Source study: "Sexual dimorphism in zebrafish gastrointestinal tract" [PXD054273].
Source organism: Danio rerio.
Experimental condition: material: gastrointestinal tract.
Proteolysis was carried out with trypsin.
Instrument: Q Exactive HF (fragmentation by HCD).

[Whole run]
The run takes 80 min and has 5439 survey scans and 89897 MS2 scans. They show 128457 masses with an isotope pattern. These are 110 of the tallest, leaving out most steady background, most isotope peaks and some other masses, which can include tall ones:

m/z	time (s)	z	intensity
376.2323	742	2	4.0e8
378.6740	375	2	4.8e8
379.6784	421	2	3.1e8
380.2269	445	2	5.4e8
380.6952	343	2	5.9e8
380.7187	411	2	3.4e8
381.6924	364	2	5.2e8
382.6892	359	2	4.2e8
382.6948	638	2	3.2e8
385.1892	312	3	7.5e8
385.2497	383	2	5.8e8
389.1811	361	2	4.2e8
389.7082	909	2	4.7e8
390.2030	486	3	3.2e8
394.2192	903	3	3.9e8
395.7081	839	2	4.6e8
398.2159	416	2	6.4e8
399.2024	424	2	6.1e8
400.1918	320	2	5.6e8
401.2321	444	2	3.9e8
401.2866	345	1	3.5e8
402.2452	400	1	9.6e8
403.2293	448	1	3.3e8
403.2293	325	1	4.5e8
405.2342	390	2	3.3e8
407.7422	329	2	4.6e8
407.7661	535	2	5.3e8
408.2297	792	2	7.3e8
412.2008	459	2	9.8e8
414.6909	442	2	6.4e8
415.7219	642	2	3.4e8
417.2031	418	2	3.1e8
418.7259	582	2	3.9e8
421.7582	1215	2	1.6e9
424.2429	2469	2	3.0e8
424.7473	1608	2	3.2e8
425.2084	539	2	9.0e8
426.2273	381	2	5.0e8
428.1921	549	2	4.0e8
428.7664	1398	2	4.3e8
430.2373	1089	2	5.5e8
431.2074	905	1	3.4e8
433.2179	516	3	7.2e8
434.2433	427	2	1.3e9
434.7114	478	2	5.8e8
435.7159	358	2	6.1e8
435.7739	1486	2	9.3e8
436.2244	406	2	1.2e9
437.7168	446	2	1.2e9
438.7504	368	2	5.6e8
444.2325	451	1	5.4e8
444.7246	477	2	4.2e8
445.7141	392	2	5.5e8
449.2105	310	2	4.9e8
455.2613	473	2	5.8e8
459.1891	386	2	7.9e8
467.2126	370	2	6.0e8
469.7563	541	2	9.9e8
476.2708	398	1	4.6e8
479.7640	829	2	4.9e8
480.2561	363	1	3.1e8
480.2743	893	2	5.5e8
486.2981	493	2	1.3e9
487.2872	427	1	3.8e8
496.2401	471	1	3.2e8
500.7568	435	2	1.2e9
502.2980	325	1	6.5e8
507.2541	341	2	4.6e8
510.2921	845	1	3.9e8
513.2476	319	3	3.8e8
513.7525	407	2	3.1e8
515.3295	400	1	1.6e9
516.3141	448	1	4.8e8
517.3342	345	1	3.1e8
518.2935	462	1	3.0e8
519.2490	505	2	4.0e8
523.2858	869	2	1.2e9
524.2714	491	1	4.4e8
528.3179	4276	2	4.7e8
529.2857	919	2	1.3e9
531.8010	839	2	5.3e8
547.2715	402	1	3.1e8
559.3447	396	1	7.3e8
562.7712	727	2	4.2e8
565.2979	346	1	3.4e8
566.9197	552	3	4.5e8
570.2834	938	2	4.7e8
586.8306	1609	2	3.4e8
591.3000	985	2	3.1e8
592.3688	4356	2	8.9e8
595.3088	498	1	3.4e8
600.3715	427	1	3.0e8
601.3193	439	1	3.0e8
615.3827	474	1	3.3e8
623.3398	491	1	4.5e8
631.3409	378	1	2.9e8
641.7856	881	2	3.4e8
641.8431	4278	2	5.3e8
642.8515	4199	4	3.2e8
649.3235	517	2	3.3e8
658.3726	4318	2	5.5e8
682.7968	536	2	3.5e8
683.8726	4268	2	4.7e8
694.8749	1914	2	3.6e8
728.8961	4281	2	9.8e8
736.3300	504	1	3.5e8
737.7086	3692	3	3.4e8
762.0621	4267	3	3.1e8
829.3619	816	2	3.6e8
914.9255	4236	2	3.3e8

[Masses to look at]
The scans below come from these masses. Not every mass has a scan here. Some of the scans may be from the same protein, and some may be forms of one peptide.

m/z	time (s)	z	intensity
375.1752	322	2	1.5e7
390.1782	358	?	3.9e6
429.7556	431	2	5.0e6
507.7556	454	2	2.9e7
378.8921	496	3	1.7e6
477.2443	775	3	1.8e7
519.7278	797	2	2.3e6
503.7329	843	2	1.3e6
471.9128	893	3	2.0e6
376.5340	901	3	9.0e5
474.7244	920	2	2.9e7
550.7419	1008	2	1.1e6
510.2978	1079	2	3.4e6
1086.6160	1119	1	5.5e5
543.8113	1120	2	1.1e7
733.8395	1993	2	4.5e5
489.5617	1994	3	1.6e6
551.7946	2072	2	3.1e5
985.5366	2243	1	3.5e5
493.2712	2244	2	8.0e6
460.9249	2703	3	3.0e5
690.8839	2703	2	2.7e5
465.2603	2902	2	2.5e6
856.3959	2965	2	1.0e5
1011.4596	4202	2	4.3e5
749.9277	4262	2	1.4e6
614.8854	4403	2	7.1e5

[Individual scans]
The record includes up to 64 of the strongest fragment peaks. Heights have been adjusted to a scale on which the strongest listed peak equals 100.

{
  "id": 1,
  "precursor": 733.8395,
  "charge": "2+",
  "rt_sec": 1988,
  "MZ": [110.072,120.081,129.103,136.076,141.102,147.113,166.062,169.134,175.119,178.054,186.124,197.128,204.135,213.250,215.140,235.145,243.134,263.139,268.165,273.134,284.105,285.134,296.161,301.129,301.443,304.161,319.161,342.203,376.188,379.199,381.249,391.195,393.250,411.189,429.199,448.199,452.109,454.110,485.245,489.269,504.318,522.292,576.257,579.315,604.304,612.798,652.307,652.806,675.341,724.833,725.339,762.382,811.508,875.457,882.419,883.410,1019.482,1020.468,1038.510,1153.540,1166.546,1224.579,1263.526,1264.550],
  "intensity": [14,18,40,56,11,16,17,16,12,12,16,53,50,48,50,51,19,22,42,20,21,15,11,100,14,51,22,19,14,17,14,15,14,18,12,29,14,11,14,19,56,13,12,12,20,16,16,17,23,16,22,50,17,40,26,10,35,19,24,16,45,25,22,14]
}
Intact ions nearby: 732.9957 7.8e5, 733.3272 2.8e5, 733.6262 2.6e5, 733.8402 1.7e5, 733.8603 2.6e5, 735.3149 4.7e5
Peak labels:
147.113	y1+ +K
204.135	y2+ +G
319.161	y3+ +D
579.315	y5+ +FL
882.419	y8+ +SES
1019.482	y9+ +H
1166.546	y10+ +F
652.307	y11++ +H
301.129	b2+ +YH
448.199	b3+ +F
129.103	y1-H2O+
186.124	y2-H2O+
273.134	a2+
724.833	precursor-H2O++
376.188	internal FLD
110.072	imm. H
120.081	imm. F
136.076	imm. Y
652.806	y11++ 13C
725.339	precursor-H2O++ 13C
Putative IDs:
  YHFHSESFLDGK (almost certain)
From: a variant or close relative of von Willebrand factor A domain-containing protein 7 isoform X1 (LOC100535144, A0A8M1REV5)

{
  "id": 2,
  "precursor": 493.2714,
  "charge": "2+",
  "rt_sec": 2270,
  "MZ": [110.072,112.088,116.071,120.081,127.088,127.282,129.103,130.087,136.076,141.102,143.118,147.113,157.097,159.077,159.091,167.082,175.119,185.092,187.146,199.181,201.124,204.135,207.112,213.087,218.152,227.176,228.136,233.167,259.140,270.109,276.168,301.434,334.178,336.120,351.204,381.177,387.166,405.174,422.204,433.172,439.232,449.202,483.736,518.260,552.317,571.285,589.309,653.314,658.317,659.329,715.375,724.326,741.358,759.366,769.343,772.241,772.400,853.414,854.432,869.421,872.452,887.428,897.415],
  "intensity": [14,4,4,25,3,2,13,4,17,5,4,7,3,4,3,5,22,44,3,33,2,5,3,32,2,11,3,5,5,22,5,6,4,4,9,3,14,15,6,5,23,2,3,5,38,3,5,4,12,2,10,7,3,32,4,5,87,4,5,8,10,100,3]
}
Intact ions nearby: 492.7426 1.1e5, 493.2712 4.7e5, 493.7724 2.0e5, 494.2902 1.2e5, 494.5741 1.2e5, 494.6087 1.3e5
Peak labels:
147.113	y1+ +K
204.135	y2+ +G
351.204	y3+ +F
571.285	y5+ +GY
658.317	y6+ +S
759.366	y7+ +T
872.452	y8+ +L
227.176	b2+ +IL
129.103	y1-H2O+
130.087	y1-NH3+
334.178	y3-NH3+
741.358	y7-H2O+
854.432	y8-H2O+
199.181	a2+
120.081	imm. F
136.076	imm. Y
Putative IDs:
  ILTSGYFGK (almost certain)
From: von Willebrand factor A domain-containing protein 7 isoform X1 (LOC100535144, A0A8M1REV5)

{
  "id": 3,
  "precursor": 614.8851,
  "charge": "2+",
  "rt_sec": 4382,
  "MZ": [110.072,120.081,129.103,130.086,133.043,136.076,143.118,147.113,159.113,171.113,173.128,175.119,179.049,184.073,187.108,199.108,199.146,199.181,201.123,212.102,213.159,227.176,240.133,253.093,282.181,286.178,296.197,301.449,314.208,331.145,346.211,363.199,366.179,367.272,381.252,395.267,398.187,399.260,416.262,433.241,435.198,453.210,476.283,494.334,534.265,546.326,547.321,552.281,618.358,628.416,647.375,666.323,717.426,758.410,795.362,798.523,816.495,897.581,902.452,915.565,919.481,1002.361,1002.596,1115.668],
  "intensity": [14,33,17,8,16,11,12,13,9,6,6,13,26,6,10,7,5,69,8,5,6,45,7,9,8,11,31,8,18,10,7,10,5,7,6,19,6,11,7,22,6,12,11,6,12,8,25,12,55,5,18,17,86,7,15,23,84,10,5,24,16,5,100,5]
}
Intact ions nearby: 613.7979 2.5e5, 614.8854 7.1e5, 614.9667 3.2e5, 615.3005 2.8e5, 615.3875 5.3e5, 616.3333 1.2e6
Peak labels:
175.119	y1+ +R
363.199	y3+ +TS
476.283	y4+ +L
547.321	y5+ +A
618.358	y6+ +A
717.426	y7+ +V
816.495	y8+ +V
915.565	y9+ +V
1002.596	y10+ +S
227.176	b2+ +LL
314.208	b3+ +S
296.197	b3-H2O+
395.267	b4-H2O+
494.334	b5-H2O+
199.181	a2+
143.118	internal VA-CO
159.113	internal SV-CO
171.113	internal VA
173.128	internal LS-CO
187.108	internal SV
199.146	internal VV
201.123	internal LS
286.178	internal SVV
399.260	internal LSVV
Putative IDs:
  LLSVVVAALTSR (almost certain)
From: Hemoglobin, beta adult 2 (hbba2, Q6ZM12) (or a close relative)
Further peaks fit a co-eluting peptide: HDLSVNEEGSQTISAQK (3+, m/z 614.97): y1+ 147.113, b2+ 253.093, y3+ 346.211, b3+ 366.179, y4+ 433.241, b4+ 453.210, y5+ 546.326, b5+ 552.281, y6+ 647.375, b6+ 666.323, b7+ 795.362, y9+ 919.481

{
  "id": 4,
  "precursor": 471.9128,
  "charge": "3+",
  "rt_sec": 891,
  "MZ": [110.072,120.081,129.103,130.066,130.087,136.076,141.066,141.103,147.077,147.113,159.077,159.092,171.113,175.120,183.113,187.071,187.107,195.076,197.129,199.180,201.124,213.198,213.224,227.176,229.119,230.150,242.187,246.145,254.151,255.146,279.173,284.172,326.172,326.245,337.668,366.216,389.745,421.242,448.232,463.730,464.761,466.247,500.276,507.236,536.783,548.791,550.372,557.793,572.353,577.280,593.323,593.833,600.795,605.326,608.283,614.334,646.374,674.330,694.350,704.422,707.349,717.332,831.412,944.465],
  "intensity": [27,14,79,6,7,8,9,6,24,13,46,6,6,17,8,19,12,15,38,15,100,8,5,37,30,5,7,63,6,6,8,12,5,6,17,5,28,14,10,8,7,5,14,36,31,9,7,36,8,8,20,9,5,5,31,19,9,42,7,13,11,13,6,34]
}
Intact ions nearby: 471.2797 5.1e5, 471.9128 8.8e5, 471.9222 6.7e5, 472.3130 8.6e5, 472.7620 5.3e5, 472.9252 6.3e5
Peak labels:
147.113	y1+ +K
284.172	y2+ +H
704.422	y6+
421.242	y7++ +H
464.761	y8++ +S
500.276	y9++ +A
557.793	y10++ +D
614.334	y11++ +I
187.071	b2+ +DA
129.103	y1-H2O+
130.087	y1-NH3+
548.791	y10-H2O++
605.326	y11-H2O++
159.077	a2+
110.072	imm. H
Putative IDs:
  DAIDASHGLLHHK (almost certain)
From: von Willebrand factor A domain-containing protein 7 isoform X1 (LOC100535144, A0A8M1REV5)

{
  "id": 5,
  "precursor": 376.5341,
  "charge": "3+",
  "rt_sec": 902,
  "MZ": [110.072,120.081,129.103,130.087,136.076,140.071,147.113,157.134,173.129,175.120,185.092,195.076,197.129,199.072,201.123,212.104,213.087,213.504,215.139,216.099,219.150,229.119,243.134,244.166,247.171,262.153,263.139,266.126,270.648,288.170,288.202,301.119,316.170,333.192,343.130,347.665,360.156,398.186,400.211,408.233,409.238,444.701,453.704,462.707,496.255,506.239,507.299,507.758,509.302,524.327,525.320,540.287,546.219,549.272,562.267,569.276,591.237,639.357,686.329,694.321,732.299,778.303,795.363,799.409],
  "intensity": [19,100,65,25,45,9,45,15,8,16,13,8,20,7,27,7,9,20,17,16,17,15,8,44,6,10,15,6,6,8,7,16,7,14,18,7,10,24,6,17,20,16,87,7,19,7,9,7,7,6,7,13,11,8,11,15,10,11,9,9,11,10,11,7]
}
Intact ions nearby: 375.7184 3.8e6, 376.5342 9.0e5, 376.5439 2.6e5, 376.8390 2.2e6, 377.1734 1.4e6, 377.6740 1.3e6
Peak labels:
549.272	y4+
686.329	y5+ +H
799.409	y6+ +L
400.211	y6++
507.758	y8++ +SQ
201.123	b2+ +LS
173.129	a2+
110.072	imm. H
Putative IDs:
  LSQLHC(+57.02)EKL (more likely than not)
From: Hemoglobin, beta adult 2 (hbba2, Q6ZM12) (or a close relative), if the peptide is right

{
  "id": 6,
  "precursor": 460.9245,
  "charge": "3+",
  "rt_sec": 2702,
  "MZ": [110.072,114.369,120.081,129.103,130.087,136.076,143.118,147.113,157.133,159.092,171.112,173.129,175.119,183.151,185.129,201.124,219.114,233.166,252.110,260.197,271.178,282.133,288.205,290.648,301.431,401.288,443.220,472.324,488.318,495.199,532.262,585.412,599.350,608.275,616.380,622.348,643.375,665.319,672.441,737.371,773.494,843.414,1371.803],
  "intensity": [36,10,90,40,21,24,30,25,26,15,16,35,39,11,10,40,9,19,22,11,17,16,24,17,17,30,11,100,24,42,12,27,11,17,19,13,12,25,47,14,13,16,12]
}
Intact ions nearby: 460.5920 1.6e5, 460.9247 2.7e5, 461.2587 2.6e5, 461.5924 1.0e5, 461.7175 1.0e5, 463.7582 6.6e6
Peak labels:
175.119	y1+ +R
288.205	y2+ +L
401.288	y3+ +I
472.324	y4+ +A
585.412	y5+ +I
672.441	y6+ +S
773.494	y7+ +T
252.110	b2+ +NH
495.199	b4+ +QD
608.275	b5+ +I
271.178	y2-NH3+
110.072	imm. H
Putative IDs:
  NHQDITSIAILR (almost certain)
From: von Willebrand factor A domain-containing protein 7 isoform X1 (LOC100535144, A0A8M1REV5)

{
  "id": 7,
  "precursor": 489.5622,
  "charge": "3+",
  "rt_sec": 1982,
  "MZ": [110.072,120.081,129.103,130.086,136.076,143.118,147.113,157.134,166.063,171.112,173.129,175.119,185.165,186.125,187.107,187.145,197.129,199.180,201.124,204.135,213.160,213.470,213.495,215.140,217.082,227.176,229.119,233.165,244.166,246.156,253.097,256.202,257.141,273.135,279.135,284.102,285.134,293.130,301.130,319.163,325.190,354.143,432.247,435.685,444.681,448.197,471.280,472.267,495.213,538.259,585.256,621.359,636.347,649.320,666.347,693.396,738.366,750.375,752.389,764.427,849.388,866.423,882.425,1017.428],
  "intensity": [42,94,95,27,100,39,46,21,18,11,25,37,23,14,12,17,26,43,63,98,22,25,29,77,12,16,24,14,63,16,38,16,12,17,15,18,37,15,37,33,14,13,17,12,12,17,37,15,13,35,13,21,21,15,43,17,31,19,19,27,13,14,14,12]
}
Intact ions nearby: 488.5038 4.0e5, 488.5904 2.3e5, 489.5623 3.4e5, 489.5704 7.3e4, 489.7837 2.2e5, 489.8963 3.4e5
Same neutral mass as scan 1, at another charge and at about the same time. Shared peaks include that scan's b2+, b3+, y1+, y2+, y3+ and y8+.
Peak labels:
147.113	y1+ +K
204.135	y2+ +G
319.163	y3+ +D
432.247	y4+ +L
666.347	y6+ +SF
882.425	y8+ +SE
301.130	b2+ +YH
448.197	b3+ +F
585.256	b4+ +H
293.130	b4++
444.681	b7++ +SES
129.103	y1-H2O+
130.086	y1-NH3+
186.125	y2-H2O+
187.107	y2-NH3+
649.320	y6-NH3+
435.685	b7-H2O++
1017.428	b8-H2O+
273.135	a2+
354.143	internal HSE
110.072	imm. H
120.081	imm. F
136.076	imm. Y
Putative IDs:
  YHFHSESFLDGK (almost certain)
From: a variant or close relative of von Willebrand factor A domain-containing protein 7 isoform X1 (LOC100535144, A0A8M1REV5)

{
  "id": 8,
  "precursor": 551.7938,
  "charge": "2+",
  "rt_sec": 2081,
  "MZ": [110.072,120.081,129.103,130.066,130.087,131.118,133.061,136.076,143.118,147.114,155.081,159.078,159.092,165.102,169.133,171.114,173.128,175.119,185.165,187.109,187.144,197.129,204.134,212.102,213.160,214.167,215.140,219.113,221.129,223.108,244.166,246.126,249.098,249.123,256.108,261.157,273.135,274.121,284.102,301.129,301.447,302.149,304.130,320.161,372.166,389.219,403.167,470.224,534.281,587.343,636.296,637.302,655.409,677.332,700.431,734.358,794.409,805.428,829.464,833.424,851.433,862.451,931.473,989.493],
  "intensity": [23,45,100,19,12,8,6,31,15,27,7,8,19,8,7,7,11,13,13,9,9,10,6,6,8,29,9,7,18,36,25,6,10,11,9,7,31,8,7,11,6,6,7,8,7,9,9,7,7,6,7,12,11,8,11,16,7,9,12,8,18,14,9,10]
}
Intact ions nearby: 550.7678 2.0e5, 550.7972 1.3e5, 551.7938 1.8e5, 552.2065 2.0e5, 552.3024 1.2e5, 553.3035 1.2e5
Peak labels:
147.114	y1+ +K
244.166	y2+ +P
587.343	y5+ +LTE
700.431	y6+ +L
829.464	y7+ +E
989.493	y8+ +C(+57.02)
274.121	b2+ +LC(+57.02)
403.167	b3+ +E
129.103	y1-H2O+
130.087	y1-NH3+
256.108	b2-H2O+
246.126	a2+
Putative IDs:
  LC(+57.02)ELLTEPK (almost certain)
From: Serine/threonine-protein phosphatase 4 regulatory subunit 2-B (ppp4r2b, A1L1M4) (or a close relative)

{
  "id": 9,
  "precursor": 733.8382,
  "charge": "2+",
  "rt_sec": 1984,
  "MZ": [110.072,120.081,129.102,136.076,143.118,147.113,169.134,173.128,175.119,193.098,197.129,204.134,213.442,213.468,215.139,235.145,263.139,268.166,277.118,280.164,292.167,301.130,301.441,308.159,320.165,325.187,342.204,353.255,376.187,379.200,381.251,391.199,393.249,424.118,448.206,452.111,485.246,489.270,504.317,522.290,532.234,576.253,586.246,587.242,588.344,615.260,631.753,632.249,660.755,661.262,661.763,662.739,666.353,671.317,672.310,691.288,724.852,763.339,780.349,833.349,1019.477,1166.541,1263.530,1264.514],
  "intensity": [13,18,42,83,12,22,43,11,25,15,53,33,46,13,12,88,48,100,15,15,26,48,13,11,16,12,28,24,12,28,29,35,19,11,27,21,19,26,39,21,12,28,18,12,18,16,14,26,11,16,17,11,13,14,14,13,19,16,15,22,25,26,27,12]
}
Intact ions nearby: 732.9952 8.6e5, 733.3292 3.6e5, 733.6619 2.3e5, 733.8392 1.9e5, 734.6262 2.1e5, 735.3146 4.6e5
Same precursor as scan 1 and at about the same time. Shared peaks include that scan's b2+, b3+, y1+, y2+, y9+ and y10+.
Peak labels:
147.113	y1+ +K
204.134	y2+ +G
666.353	y6+
1019.477	y9+ +HSE
1166.541	y10+ +F
301.130	b2+ +YH
448.206	b3+ +F
1263.530	b10+
129.102	y1-H2O+
376.187	internal FLD
110.072	imm. H
120.081	imm. F
136.076	imm. Y
Putative IDs:
  YHFHSESFLDGK (highly likely)
From: a variant or close relative of von Willebrand factor A domain-containing protein 7 isoform X1 (LOC100535144, A0A8M1REV5)

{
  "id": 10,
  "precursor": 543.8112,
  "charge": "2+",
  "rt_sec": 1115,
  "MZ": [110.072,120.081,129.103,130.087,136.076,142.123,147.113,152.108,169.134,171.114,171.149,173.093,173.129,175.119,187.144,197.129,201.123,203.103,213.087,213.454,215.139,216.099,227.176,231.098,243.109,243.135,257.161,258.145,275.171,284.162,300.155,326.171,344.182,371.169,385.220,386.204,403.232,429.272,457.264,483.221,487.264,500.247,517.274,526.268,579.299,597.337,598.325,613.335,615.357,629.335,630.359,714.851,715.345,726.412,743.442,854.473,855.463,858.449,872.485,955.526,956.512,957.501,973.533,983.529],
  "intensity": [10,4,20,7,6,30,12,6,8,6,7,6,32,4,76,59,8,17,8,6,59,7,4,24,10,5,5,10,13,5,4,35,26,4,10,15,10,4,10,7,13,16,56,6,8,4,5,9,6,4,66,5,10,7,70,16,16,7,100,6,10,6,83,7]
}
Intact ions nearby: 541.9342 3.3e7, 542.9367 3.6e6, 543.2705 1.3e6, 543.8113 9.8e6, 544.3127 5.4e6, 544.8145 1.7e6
Peak labels:
147.113	y1+ +K
275.171	y2+ +Q
403.232	y3+ +Q
517.274	y4+ +N
630.359	y5+ +L
743.442	y6+ +L
872.485	y7+ +E
973.533	y8+ +T
215.139	b2+ +IT
344.182	b3+ +E
457.264	b4+ +L
129.103	y1-H2O+
130.087	y1-NH3+
257.161	y2-H2O+
258.145	y2-NH3+
385.220	y3-H2O+
386.204	y3-NH3+
500.247	y4-NH3+
613.335	y5-NH3+
726.412	y6-NH3+
854.473	y7-H2O+
855.463	y7-NH3+
955.526	y8-H2O+
956.512	y8-NH3+
197.129	b2-H2O+
326.171	b3-H2O+
187.144	a2+
429.272	a4+
203.103	internal TE-CO
213.087	internal TE-H2O
227.176	internal LL
231.098	internal TE
243.109	internal NQ
243.135	internal EL
371.169	internal NQQ
Putative IDs:
  ITELLNQQK (almost certain)
From: von Willebrand factor A domain-containing protein 7 isoform X1 (LOC100535144, A0A8M1REV5)

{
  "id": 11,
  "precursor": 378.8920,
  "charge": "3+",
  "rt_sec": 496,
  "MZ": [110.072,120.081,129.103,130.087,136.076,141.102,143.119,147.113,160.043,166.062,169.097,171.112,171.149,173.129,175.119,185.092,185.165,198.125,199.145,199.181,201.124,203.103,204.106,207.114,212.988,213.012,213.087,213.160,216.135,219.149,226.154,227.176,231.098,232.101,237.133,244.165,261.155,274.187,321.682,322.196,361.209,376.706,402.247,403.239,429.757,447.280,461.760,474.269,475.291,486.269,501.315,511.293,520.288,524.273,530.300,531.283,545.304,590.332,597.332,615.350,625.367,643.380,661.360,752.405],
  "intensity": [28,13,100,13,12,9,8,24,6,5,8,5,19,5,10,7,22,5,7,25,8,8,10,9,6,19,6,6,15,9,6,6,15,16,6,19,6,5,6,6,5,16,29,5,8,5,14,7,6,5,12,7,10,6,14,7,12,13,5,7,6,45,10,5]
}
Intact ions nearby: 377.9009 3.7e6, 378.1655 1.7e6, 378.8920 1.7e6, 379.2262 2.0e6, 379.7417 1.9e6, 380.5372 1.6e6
Peak labels:
147.113	y1+ +K
244.165	y2+ +P
615.350	y5+ +QDK
752.405	y6+ +H
376.706	y6++
461.760	y8++ +GL
511.293	y9++ +V
213.160	b2+ +LV
129.103	y1-H2O+
130.087	y1-NH3+
226.154	y2-H2O+
597.332	y5-H2O+
486.269	b9-NH3++
185.165	a2+
110.072	imm. H
Putative IDs:
  LVGLHQDKPK (almost certain)
From: von Willebrand factor A domain-containing protein 7 isoform X1 (LOC100535144, A0A8M1REV5)

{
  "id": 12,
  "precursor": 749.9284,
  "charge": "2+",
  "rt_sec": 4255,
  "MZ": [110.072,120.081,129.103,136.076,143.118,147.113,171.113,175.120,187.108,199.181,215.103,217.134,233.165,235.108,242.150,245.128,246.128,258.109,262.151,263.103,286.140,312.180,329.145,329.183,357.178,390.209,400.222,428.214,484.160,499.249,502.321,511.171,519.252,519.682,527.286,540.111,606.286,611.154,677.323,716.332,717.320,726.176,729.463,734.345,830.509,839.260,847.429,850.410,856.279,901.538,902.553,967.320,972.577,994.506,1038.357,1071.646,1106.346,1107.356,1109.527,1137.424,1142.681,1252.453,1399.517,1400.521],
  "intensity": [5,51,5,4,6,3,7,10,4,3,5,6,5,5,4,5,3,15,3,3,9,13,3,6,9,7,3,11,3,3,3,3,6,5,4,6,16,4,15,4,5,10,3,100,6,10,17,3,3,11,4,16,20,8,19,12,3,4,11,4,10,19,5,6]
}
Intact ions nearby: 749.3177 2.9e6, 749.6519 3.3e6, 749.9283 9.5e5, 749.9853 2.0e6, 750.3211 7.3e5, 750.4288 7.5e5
Peak labels:
147.113	y1+ +K
502.321	y4+ +LLE
830.509	y7+ +TVQ
901.538	y8+ +A
972.577	y9+ +A
1071.646	y10+ +V
1142.681	y11+ +A
258.109	b3+ +AAD
357.178	b4+ +V
428.214	b5+ +A
527.286	b6+ +V
129.103	y1-H2O+
329.183	a4+
400.222	a5+
Putative IDs:
  AADVAVAATVQLLEK (almost certain)
From: von Willebrand factor A domain-containing protein 7 isoform X1 (LOC100535144, A0A8M1REV5)

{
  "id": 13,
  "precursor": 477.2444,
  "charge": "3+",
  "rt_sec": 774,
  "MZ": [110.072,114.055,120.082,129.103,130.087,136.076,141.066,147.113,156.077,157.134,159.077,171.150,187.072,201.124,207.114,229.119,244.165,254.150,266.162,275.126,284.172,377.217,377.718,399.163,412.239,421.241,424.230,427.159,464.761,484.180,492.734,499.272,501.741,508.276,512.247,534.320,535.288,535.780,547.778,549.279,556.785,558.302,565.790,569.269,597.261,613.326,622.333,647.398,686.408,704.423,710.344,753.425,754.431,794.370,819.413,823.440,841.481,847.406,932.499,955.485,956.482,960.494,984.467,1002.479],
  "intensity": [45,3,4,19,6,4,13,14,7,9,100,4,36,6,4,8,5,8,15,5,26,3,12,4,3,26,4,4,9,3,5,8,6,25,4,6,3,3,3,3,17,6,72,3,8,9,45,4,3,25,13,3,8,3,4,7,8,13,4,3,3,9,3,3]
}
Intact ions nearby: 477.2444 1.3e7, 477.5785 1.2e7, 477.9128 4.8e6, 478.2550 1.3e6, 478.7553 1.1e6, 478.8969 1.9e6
Peak labels: none made
Putative IDs: unidentified

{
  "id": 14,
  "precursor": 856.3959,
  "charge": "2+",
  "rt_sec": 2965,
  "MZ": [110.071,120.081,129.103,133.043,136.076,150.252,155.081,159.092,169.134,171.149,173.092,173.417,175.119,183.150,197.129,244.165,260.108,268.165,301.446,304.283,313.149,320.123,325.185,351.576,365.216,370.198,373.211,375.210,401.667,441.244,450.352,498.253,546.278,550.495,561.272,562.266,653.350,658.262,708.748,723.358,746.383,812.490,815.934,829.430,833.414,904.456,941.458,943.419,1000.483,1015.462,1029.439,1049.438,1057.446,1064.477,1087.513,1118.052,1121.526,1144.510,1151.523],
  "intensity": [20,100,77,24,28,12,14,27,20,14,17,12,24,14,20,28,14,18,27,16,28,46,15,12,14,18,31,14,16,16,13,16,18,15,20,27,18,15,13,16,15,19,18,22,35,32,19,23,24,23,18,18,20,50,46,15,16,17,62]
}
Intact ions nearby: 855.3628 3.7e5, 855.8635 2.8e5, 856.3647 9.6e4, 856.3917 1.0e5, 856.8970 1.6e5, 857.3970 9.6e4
Peak labels:
244.165	y2+ +PK
562.266	y5+ +M(+15.99)GN
746.383	y7+ +AI
833.414	y8+ +S
904.456	y9+ +A
1064.477	y10+ +C(+57.02)
1151.523	y11+ +S
561.272	b6+
129.103	y1-H2O+
1000.483	y10-CH4SO+
1087.513	y11-CH4SO+
320.123	internal FGD
120.081	imm. F
133.043	imm. C(cam)
Putative IDs:
  GAFGDLSC(+57.02)ASAIM(+15.99)GNPK (highly likely)
From: Hemoglobin, beta adult 2 (hbba2, Q6ZM12) (or a close relative)

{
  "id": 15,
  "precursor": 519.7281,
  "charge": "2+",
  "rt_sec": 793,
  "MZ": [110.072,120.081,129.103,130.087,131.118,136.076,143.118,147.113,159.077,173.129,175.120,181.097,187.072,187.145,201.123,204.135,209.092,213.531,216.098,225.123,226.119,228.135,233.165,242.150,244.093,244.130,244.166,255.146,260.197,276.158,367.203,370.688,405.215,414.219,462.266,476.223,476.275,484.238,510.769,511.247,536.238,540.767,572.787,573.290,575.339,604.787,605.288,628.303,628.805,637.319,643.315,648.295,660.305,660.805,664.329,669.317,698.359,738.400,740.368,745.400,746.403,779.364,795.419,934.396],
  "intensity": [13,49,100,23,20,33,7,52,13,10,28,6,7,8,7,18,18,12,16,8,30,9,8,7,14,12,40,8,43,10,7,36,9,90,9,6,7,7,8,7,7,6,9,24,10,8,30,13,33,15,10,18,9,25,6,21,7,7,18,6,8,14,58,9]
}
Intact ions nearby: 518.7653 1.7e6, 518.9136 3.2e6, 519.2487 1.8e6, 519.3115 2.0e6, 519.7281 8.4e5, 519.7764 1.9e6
Peak labels:
175.120	y1+ +R
648.295	y6+
244.093	b2+ +NE
216.098	a2+
120.081	imm. F
Putative IDs:
  NEFESAADR (less likely)
From: Acyl-CoA-binding domain-containing protein 6 (acbd6, Q4V8X4), if the peptide is right

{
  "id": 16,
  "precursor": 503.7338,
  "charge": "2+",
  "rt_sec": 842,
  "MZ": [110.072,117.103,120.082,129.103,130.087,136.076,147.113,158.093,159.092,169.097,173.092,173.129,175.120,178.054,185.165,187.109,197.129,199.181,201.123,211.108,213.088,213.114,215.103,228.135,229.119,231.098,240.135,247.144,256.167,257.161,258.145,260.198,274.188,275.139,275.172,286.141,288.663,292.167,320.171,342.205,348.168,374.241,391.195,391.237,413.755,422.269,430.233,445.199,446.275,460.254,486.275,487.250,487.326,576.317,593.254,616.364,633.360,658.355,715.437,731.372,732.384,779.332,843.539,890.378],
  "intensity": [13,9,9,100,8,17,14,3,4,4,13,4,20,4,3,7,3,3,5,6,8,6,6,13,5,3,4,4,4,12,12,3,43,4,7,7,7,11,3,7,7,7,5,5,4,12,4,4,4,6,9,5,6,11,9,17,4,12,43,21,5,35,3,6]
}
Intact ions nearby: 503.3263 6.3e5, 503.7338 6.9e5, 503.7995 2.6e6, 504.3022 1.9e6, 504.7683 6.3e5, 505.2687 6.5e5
Peak labels:
175.120	y1+ +R
391.195	y3+ +SE
593.254	y5+ +SD
779.332	y6+ +W
228.135	b2+ +VQ
158.093	y1-NH3+
445.199	y7-H2O++
211.108	b2-NH3+
159.092	imm. W
Putative IDs:
  VQWSDSER (highly likely)
From: Hemoglobin, beta adult 2 (hbba2, Q6ZM12) (or a close relative)

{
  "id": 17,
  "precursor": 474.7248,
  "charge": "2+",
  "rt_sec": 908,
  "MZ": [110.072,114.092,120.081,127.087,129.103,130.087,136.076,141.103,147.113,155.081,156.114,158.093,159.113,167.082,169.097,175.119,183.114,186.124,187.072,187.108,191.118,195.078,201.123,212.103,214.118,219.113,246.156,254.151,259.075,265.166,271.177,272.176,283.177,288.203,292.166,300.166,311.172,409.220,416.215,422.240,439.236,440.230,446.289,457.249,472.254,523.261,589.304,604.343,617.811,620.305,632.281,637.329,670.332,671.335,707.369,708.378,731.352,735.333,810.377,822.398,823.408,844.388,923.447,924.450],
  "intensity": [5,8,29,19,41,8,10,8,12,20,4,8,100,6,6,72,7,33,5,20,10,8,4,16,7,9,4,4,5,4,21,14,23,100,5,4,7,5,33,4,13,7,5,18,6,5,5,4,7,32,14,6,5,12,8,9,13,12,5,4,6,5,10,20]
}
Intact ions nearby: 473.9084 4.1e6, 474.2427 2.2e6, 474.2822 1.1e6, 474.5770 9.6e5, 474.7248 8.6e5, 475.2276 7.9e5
Peak labels:
147.113	y1+ +K
620.305	y5+
735.333	y6+ +D
214.118	b2+ +NV
129.103	y1-H2O+
130.087	y1-NH3+
186.124	a2+
120.081	imm. F
Putative IDs:
  NVDPDNFK (more likely than not)
From: Hemoglobin, beta adult 2 (hbba2, Q6ZM12) (or a close relative), if the peptide is right

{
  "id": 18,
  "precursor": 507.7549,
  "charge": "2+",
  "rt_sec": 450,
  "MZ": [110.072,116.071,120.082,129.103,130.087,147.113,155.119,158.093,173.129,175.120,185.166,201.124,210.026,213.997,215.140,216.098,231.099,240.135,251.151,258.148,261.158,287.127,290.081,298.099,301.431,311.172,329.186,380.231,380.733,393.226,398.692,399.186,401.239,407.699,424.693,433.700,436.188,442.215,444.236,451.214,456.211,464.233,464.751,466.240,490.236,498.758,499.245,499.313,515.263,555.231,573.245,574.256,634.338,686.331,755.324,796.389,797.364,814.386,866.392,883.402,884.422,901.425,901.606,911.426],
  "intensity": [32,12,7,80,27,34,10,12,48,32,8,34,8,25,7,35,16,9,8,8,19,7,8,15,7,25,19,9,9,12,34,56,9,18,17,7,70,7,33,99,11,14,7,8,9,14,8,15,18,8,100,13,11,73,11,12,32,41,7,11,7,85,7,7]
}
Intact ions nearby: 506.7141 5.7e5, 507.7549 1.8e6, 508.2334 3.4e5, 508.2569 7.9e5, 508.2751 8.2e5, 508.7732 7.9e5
Peak labels:
147.113	y1+ +K
436.188	y3+ +C(+57.02)E
573.245	y4+ +H
287.127	y4++
686.331	y5+ +L
814.386	y6+ +Q
407.699	y6++
901.425	y7+ +S
451.214	y7++
201.124	b2+ +LS
329.186	b3+ +Q
129.103	y1-H2O+
130.087	y1-NH3+
258.148	y2-H2O+
555.231	y4-H2O+
797.364	y6-NH3+
398.692	y6-H2O++
399.186	y6-NH3++
883.402	y7-H2O+
311.172	b3-H2O+
173.129	a2+
499.245	precursor-NH3++
216.098	internal SQ
251.151	internal LH
290.081	internal C(+57.02)E
298.099	internal HC(+57.02)
466.240	internal SQLH
110.072	imm. H
Putative IDs:
  LSQLHC(+57.02)EK (almost certain)
From: Hemoglobin, beta adult 2 (hbba2, Q6ZM12) (or a close relative)

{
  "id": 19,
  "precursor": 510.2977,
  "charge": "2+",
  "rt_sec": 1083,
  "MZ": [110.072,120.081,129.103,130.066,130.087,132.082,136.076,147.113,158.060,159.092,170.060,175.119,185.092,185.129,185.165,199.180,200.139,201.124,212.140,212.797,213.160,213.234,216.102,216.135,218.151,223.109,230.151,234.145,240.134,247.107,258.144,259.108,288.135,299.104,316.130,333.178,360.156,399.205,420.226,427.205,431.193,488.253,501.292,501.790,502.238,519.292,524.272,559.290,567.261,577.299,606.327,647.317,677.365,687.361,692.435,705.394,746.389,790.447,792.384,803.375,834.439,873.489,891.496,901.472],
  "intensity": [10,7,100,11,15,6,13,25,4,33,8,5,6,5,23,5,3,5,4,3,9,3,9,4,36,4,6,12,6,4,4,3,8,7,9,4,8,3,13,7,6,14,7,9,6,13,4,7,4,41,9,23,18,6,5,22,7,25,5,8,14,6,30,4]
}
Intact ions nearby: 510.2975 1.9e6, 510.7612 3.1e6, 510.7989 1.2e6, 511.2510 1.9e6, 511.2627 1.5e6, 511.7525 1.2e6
Peak labels:
147.113	y1+ +K
234.145	y2+ +S
420.226	y3+ +W
519.292	y4+ +V
606.327	y5+ +S
677.365	y6+ +A
790.447	y7+ +I
891.496	y8+ +T
230.151	b2+ +KT
873.489	b8+
129.103	y1-H2O+
130.087	y1-NH3+
216.135	y2-H2O+
212.140	b2-H2O+
501.292	precursor-H2O++
501.790	precursor-NH3++
240.134	internal ASV-H2O
258.144	internal ASV
159.092	imm. W
Putative IDs:
  KTIASVWSK (almost certain)
From: Hemoglobin, beta adult 2 (hbba2, Q6ZM12) (or a close relative)
Further peaks fit a co-eluting peptide: WEKPFDAK (2+, m/z 510.76): y2+ 218.151, b2+ 316.130, y3+ 333.178, y5+ 577.299, y6+ 705.394, b6+ 803.375, y7+ 834.439

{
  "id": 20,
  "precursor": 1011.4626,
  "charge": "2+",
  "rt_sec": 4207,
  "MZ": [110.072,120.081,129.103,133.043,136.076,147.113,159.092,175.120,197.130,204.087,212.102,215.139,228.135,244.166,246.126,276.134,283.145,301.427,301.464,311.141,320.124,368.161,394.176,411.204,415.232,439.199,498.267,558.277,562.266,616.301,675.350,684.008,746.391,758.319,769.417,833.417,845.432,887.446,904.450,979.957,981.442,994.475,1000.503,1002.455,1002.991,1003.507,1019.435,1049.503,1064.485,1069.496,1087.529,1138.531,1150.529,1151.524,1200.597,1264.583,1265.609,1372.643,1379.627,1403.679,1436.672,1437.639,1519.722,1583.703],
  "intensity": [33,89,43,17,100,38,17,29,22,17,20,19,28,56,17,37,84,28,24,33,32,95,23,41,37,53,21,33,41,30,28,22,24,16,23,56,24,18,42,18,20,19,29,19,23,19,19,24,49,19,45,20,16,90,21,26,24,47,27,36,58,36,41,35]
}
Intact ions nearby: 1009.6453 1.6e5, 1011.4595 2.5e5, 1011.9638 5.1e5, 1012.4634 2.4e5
Compared with scan 14, the neutral mass is about 310.13 Da heavier. Shared peaks include scan 14's y2+, y5+, y7+, y8+, y9+, y10+ and y11+.
Peak labels:
147.113	y1+ +K
244.166	y2+ +P
415.232	y4+ +GN
562.266	y5+ +M(+15.99)
675.350	y6+ +I
746.391	y7+ +A
833.417	y8+ +S
904.450	y9+ +A
1064.485	y10+ +C(+57.02)
1151.524	y11+ +S
1264.583	y12+ +L
1379.627	y13+ +D
1436.672	y14+ +G
1583.703	y15+ +F
311.141	b2+ +YF
368.161	b3+ +G
439.199	b4+ +A
758.319	b7+ +FGD
129.103	y1-H2O+
498.267	y5-CH4SO+
769.417	y8-CH4SO+
887.446	y9-NH3+
1519.722	y15-CH4SO+
283.145	a2+
411.204	a4+
1002.455	precursor-H2O++
212.102	internal NP
276.134	internal FGA
320.124	internal FGD
120.081	imm. F
133.043	imm. C(cam)
136.076	imm. Y
Putative IDs:
  YFGAFGDLSC(+57.02)ASAIM(+15.99)GNPK (almost certain)
From: Hemoglobin, beta adult 2 (hbba2, Q6ZM12) (or a close relative)

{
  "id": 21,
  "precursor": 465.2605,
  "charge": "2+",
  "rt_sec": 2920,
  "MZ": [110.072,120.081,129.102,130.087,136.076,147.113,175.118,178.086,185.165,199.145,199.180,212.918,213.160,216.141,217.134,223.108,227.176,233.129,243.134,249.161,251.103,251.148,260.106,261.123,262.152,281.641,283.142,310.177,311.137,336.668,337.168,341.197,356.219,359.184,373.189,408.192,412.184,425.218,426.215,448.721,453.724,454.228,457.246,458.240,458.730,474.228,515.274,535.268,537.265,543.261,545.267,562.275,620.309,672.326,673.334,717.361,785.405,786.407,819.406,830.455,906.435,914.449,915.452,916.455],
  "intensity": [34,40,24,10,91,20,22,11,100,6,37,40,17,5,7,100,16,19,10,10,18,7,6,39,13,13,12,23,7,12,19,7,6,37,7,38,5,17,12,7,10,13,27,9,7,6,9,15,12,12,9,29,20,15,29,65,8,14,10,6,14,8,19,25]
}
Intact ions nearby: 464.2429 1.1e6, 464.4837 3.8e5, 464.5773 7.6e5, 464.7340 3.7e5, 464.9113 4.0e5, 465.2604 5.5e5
Peak labels:
147.113	y1+ +K
310.177	y2+ +Y
457.246	y3+ +F
620.309	y4+ +Y
717.361	y5+ +P
359.184	y5++
213.160	b2+ +VI
129.102	y1-H2O+
130.087	y1-NH3+
185.165	a2+
408.192	internal PYF
120.081	imm. F
136.076	imm. Y
Putative IDs:
  VIPYFYK (almost certain)
From: Glutathione S-transferase omega (gsto2, A0AB32T4I1)
Further peaks fit a co-eluting peptide: SYLIEIHC(+57.02)ISR (3+, m/z 464.24): y1+ 175.118, b2+ 251.103, y2+ 262.152, y4+ 535.268, y5+ 672.326, y6+ 785.405, y7+ 914.449

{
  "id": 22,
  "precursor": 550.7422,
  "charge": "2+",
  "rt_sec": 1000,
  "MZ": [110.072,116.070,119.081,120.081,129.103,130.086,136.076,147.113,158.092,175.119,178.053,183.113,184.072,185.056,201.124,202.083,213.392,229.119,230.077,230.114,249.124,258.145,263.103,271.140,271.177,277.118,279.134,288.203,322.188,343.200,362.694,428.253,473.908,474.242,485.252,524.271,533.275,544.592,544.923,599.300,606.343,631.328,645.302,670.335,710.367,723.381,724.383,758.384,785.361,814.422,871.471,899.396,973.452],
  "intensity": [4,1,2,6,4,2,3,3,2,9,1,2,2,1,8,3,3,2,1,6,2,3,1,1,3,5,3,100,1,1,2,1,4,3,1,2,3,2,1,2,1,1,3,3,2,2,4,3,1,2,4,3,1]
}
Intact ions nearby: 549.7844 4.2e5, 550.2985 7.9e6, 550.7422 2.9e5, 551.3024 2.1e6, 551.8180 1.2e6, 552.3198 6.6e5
Peak labels:
175.119	y1+ +R
322.188	y2+ +F
485.252	y3+ +Y
599.300	y4+ +N
670.335	y5+ +A
785.361	y6+ +D
899.396	y7+ +N
202.083	b2+ +SN
158.092	y1-NH3+
184.072	b2-H2O+
185.056	b2-NH3+
120.081	imm. F
136.076	imm. Y
Putative IDs:
  SNNDANYFR (almost certain)
From: von Willebrand factor A domain-containing protein 7 isoform X1 (LOC100535144, A0A8M1REV5)

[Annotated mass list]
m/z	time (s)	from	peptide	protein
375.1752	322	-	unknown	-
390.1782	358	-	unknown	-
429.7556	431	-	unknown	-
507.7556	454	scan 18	LSQLHC(+57.02)EK	hbba2 (or a close relative)
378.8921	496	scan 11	LVGLHQDKPK	von Willebrand factor A domain-containing protein 7 isoform X1 (A0A8M1REV5)
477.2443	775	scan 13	unknown	-
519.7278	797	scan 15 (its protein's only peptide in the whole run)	NEFESAADR (only a guess)	acbd6, if the peptide is right (rests on one peptide)
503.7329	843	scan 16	VQWSDSER	hbba2 (or a close relative)
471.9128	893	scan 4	DAIDASHGLLHHK	von Willebrand factor A domain-containing protein 7 isoform X1 (A0A8M1REV5)
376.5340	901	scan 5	LSQLHC(+57.02)EKL (uncertain)	hbba2 (or a close relative), if the peptide is right
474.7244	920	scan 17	NVDPDNFK (uncertain)	hbba2 (or a close relative), if the peptide is right
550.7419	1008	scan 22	SNNDANYFR	von Willebrand factor A domain-containing protein 7 isoform X1 (A0A8M1REV5)
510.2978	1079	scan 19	KTIASVWSK	hbba2 (or a close relative)
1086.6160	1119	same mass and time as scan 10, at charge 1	ITELLNQQK	von Willebrand factor A domain-containing protein 7 isoform X1 (A0A8M1REV5)
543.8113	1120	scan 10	ITELLNQQK	von Willebrand factor A domain-containing protein 7 isoform X1 (A0A8M1REV5)
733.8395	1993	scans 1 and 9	YHFHSESFLDGK	a variant or close relative of von Willebrand factor A domain-containing protein 7 isoform X1 (A0A8M1REV5)
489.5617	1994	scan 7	YHFHSESFLDGK	a variant or close relative of von Willebrand factor A domain-containing protein 7 isoform X1 (A0A8M1REV5)
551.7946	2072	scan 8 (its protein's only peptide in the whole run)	LC(+57.02)ELLTEPK	ppp4r2b (or a close relative) (rests on one peptide)
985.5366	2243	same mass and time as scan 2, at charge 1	ILTSGYFGK	von Willebrand factor A domain-containing protein 7 isoform X1 (A0A8M1REV5)
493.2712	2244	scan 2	ILTSGYFGK	von Willebrand factor A domain-containing protein 7 isoform X1 (A0A8M1REV5)
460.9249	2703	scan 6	NHQDITSIAILR	von Willebrand factor A domain-containing protein 7 isoform X1 (A0A8M1REV5)
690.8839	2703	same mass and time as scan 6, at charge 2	NHQDITSIAILR	von Willebrand factor A domain-containing protein 7 isoform X1 (A0A8M1REV5)
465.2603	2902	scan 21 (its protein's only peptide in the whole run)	VIPYFYK	gsto2 (rests on one peptide)
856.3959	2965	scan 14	GAFGDLSC(+57.02)ASAIM(+15.99)GNPK	hbba2 (or a close relative)
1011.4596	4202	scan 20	YFGAFGDLSC(+57.02)ASAIM(+15.99)GNPK	hbba2 (or a close relative)
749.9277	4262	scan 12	AADVAVAATVQLLEK	von Willebrand factor A domain-containing protein 7 isoform X1 (A0A8M1REV5)
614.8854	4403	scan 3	LLSVVVAALTSR	hbba2 (or a close relative)

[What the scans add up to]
- Scans 1, 2, 4, 6, 7, 9, 10, 11, 12 and 22: 8 peptides of von Willebrand factor A domain-containing protein 7 isoform X1 (LOC100535144, A0A8M1REV5) or of its close relatives.
- Scans 3, 14, 16, 18, 19 and 20: 6 peptides of Hemoglobin, beta adult 2 (hbba2, Q6ZM12). These scans cover residues 2-18, 42-60, 89-96 and 134-145 of its 147 residues. Scans 5 and 17 may belong here too.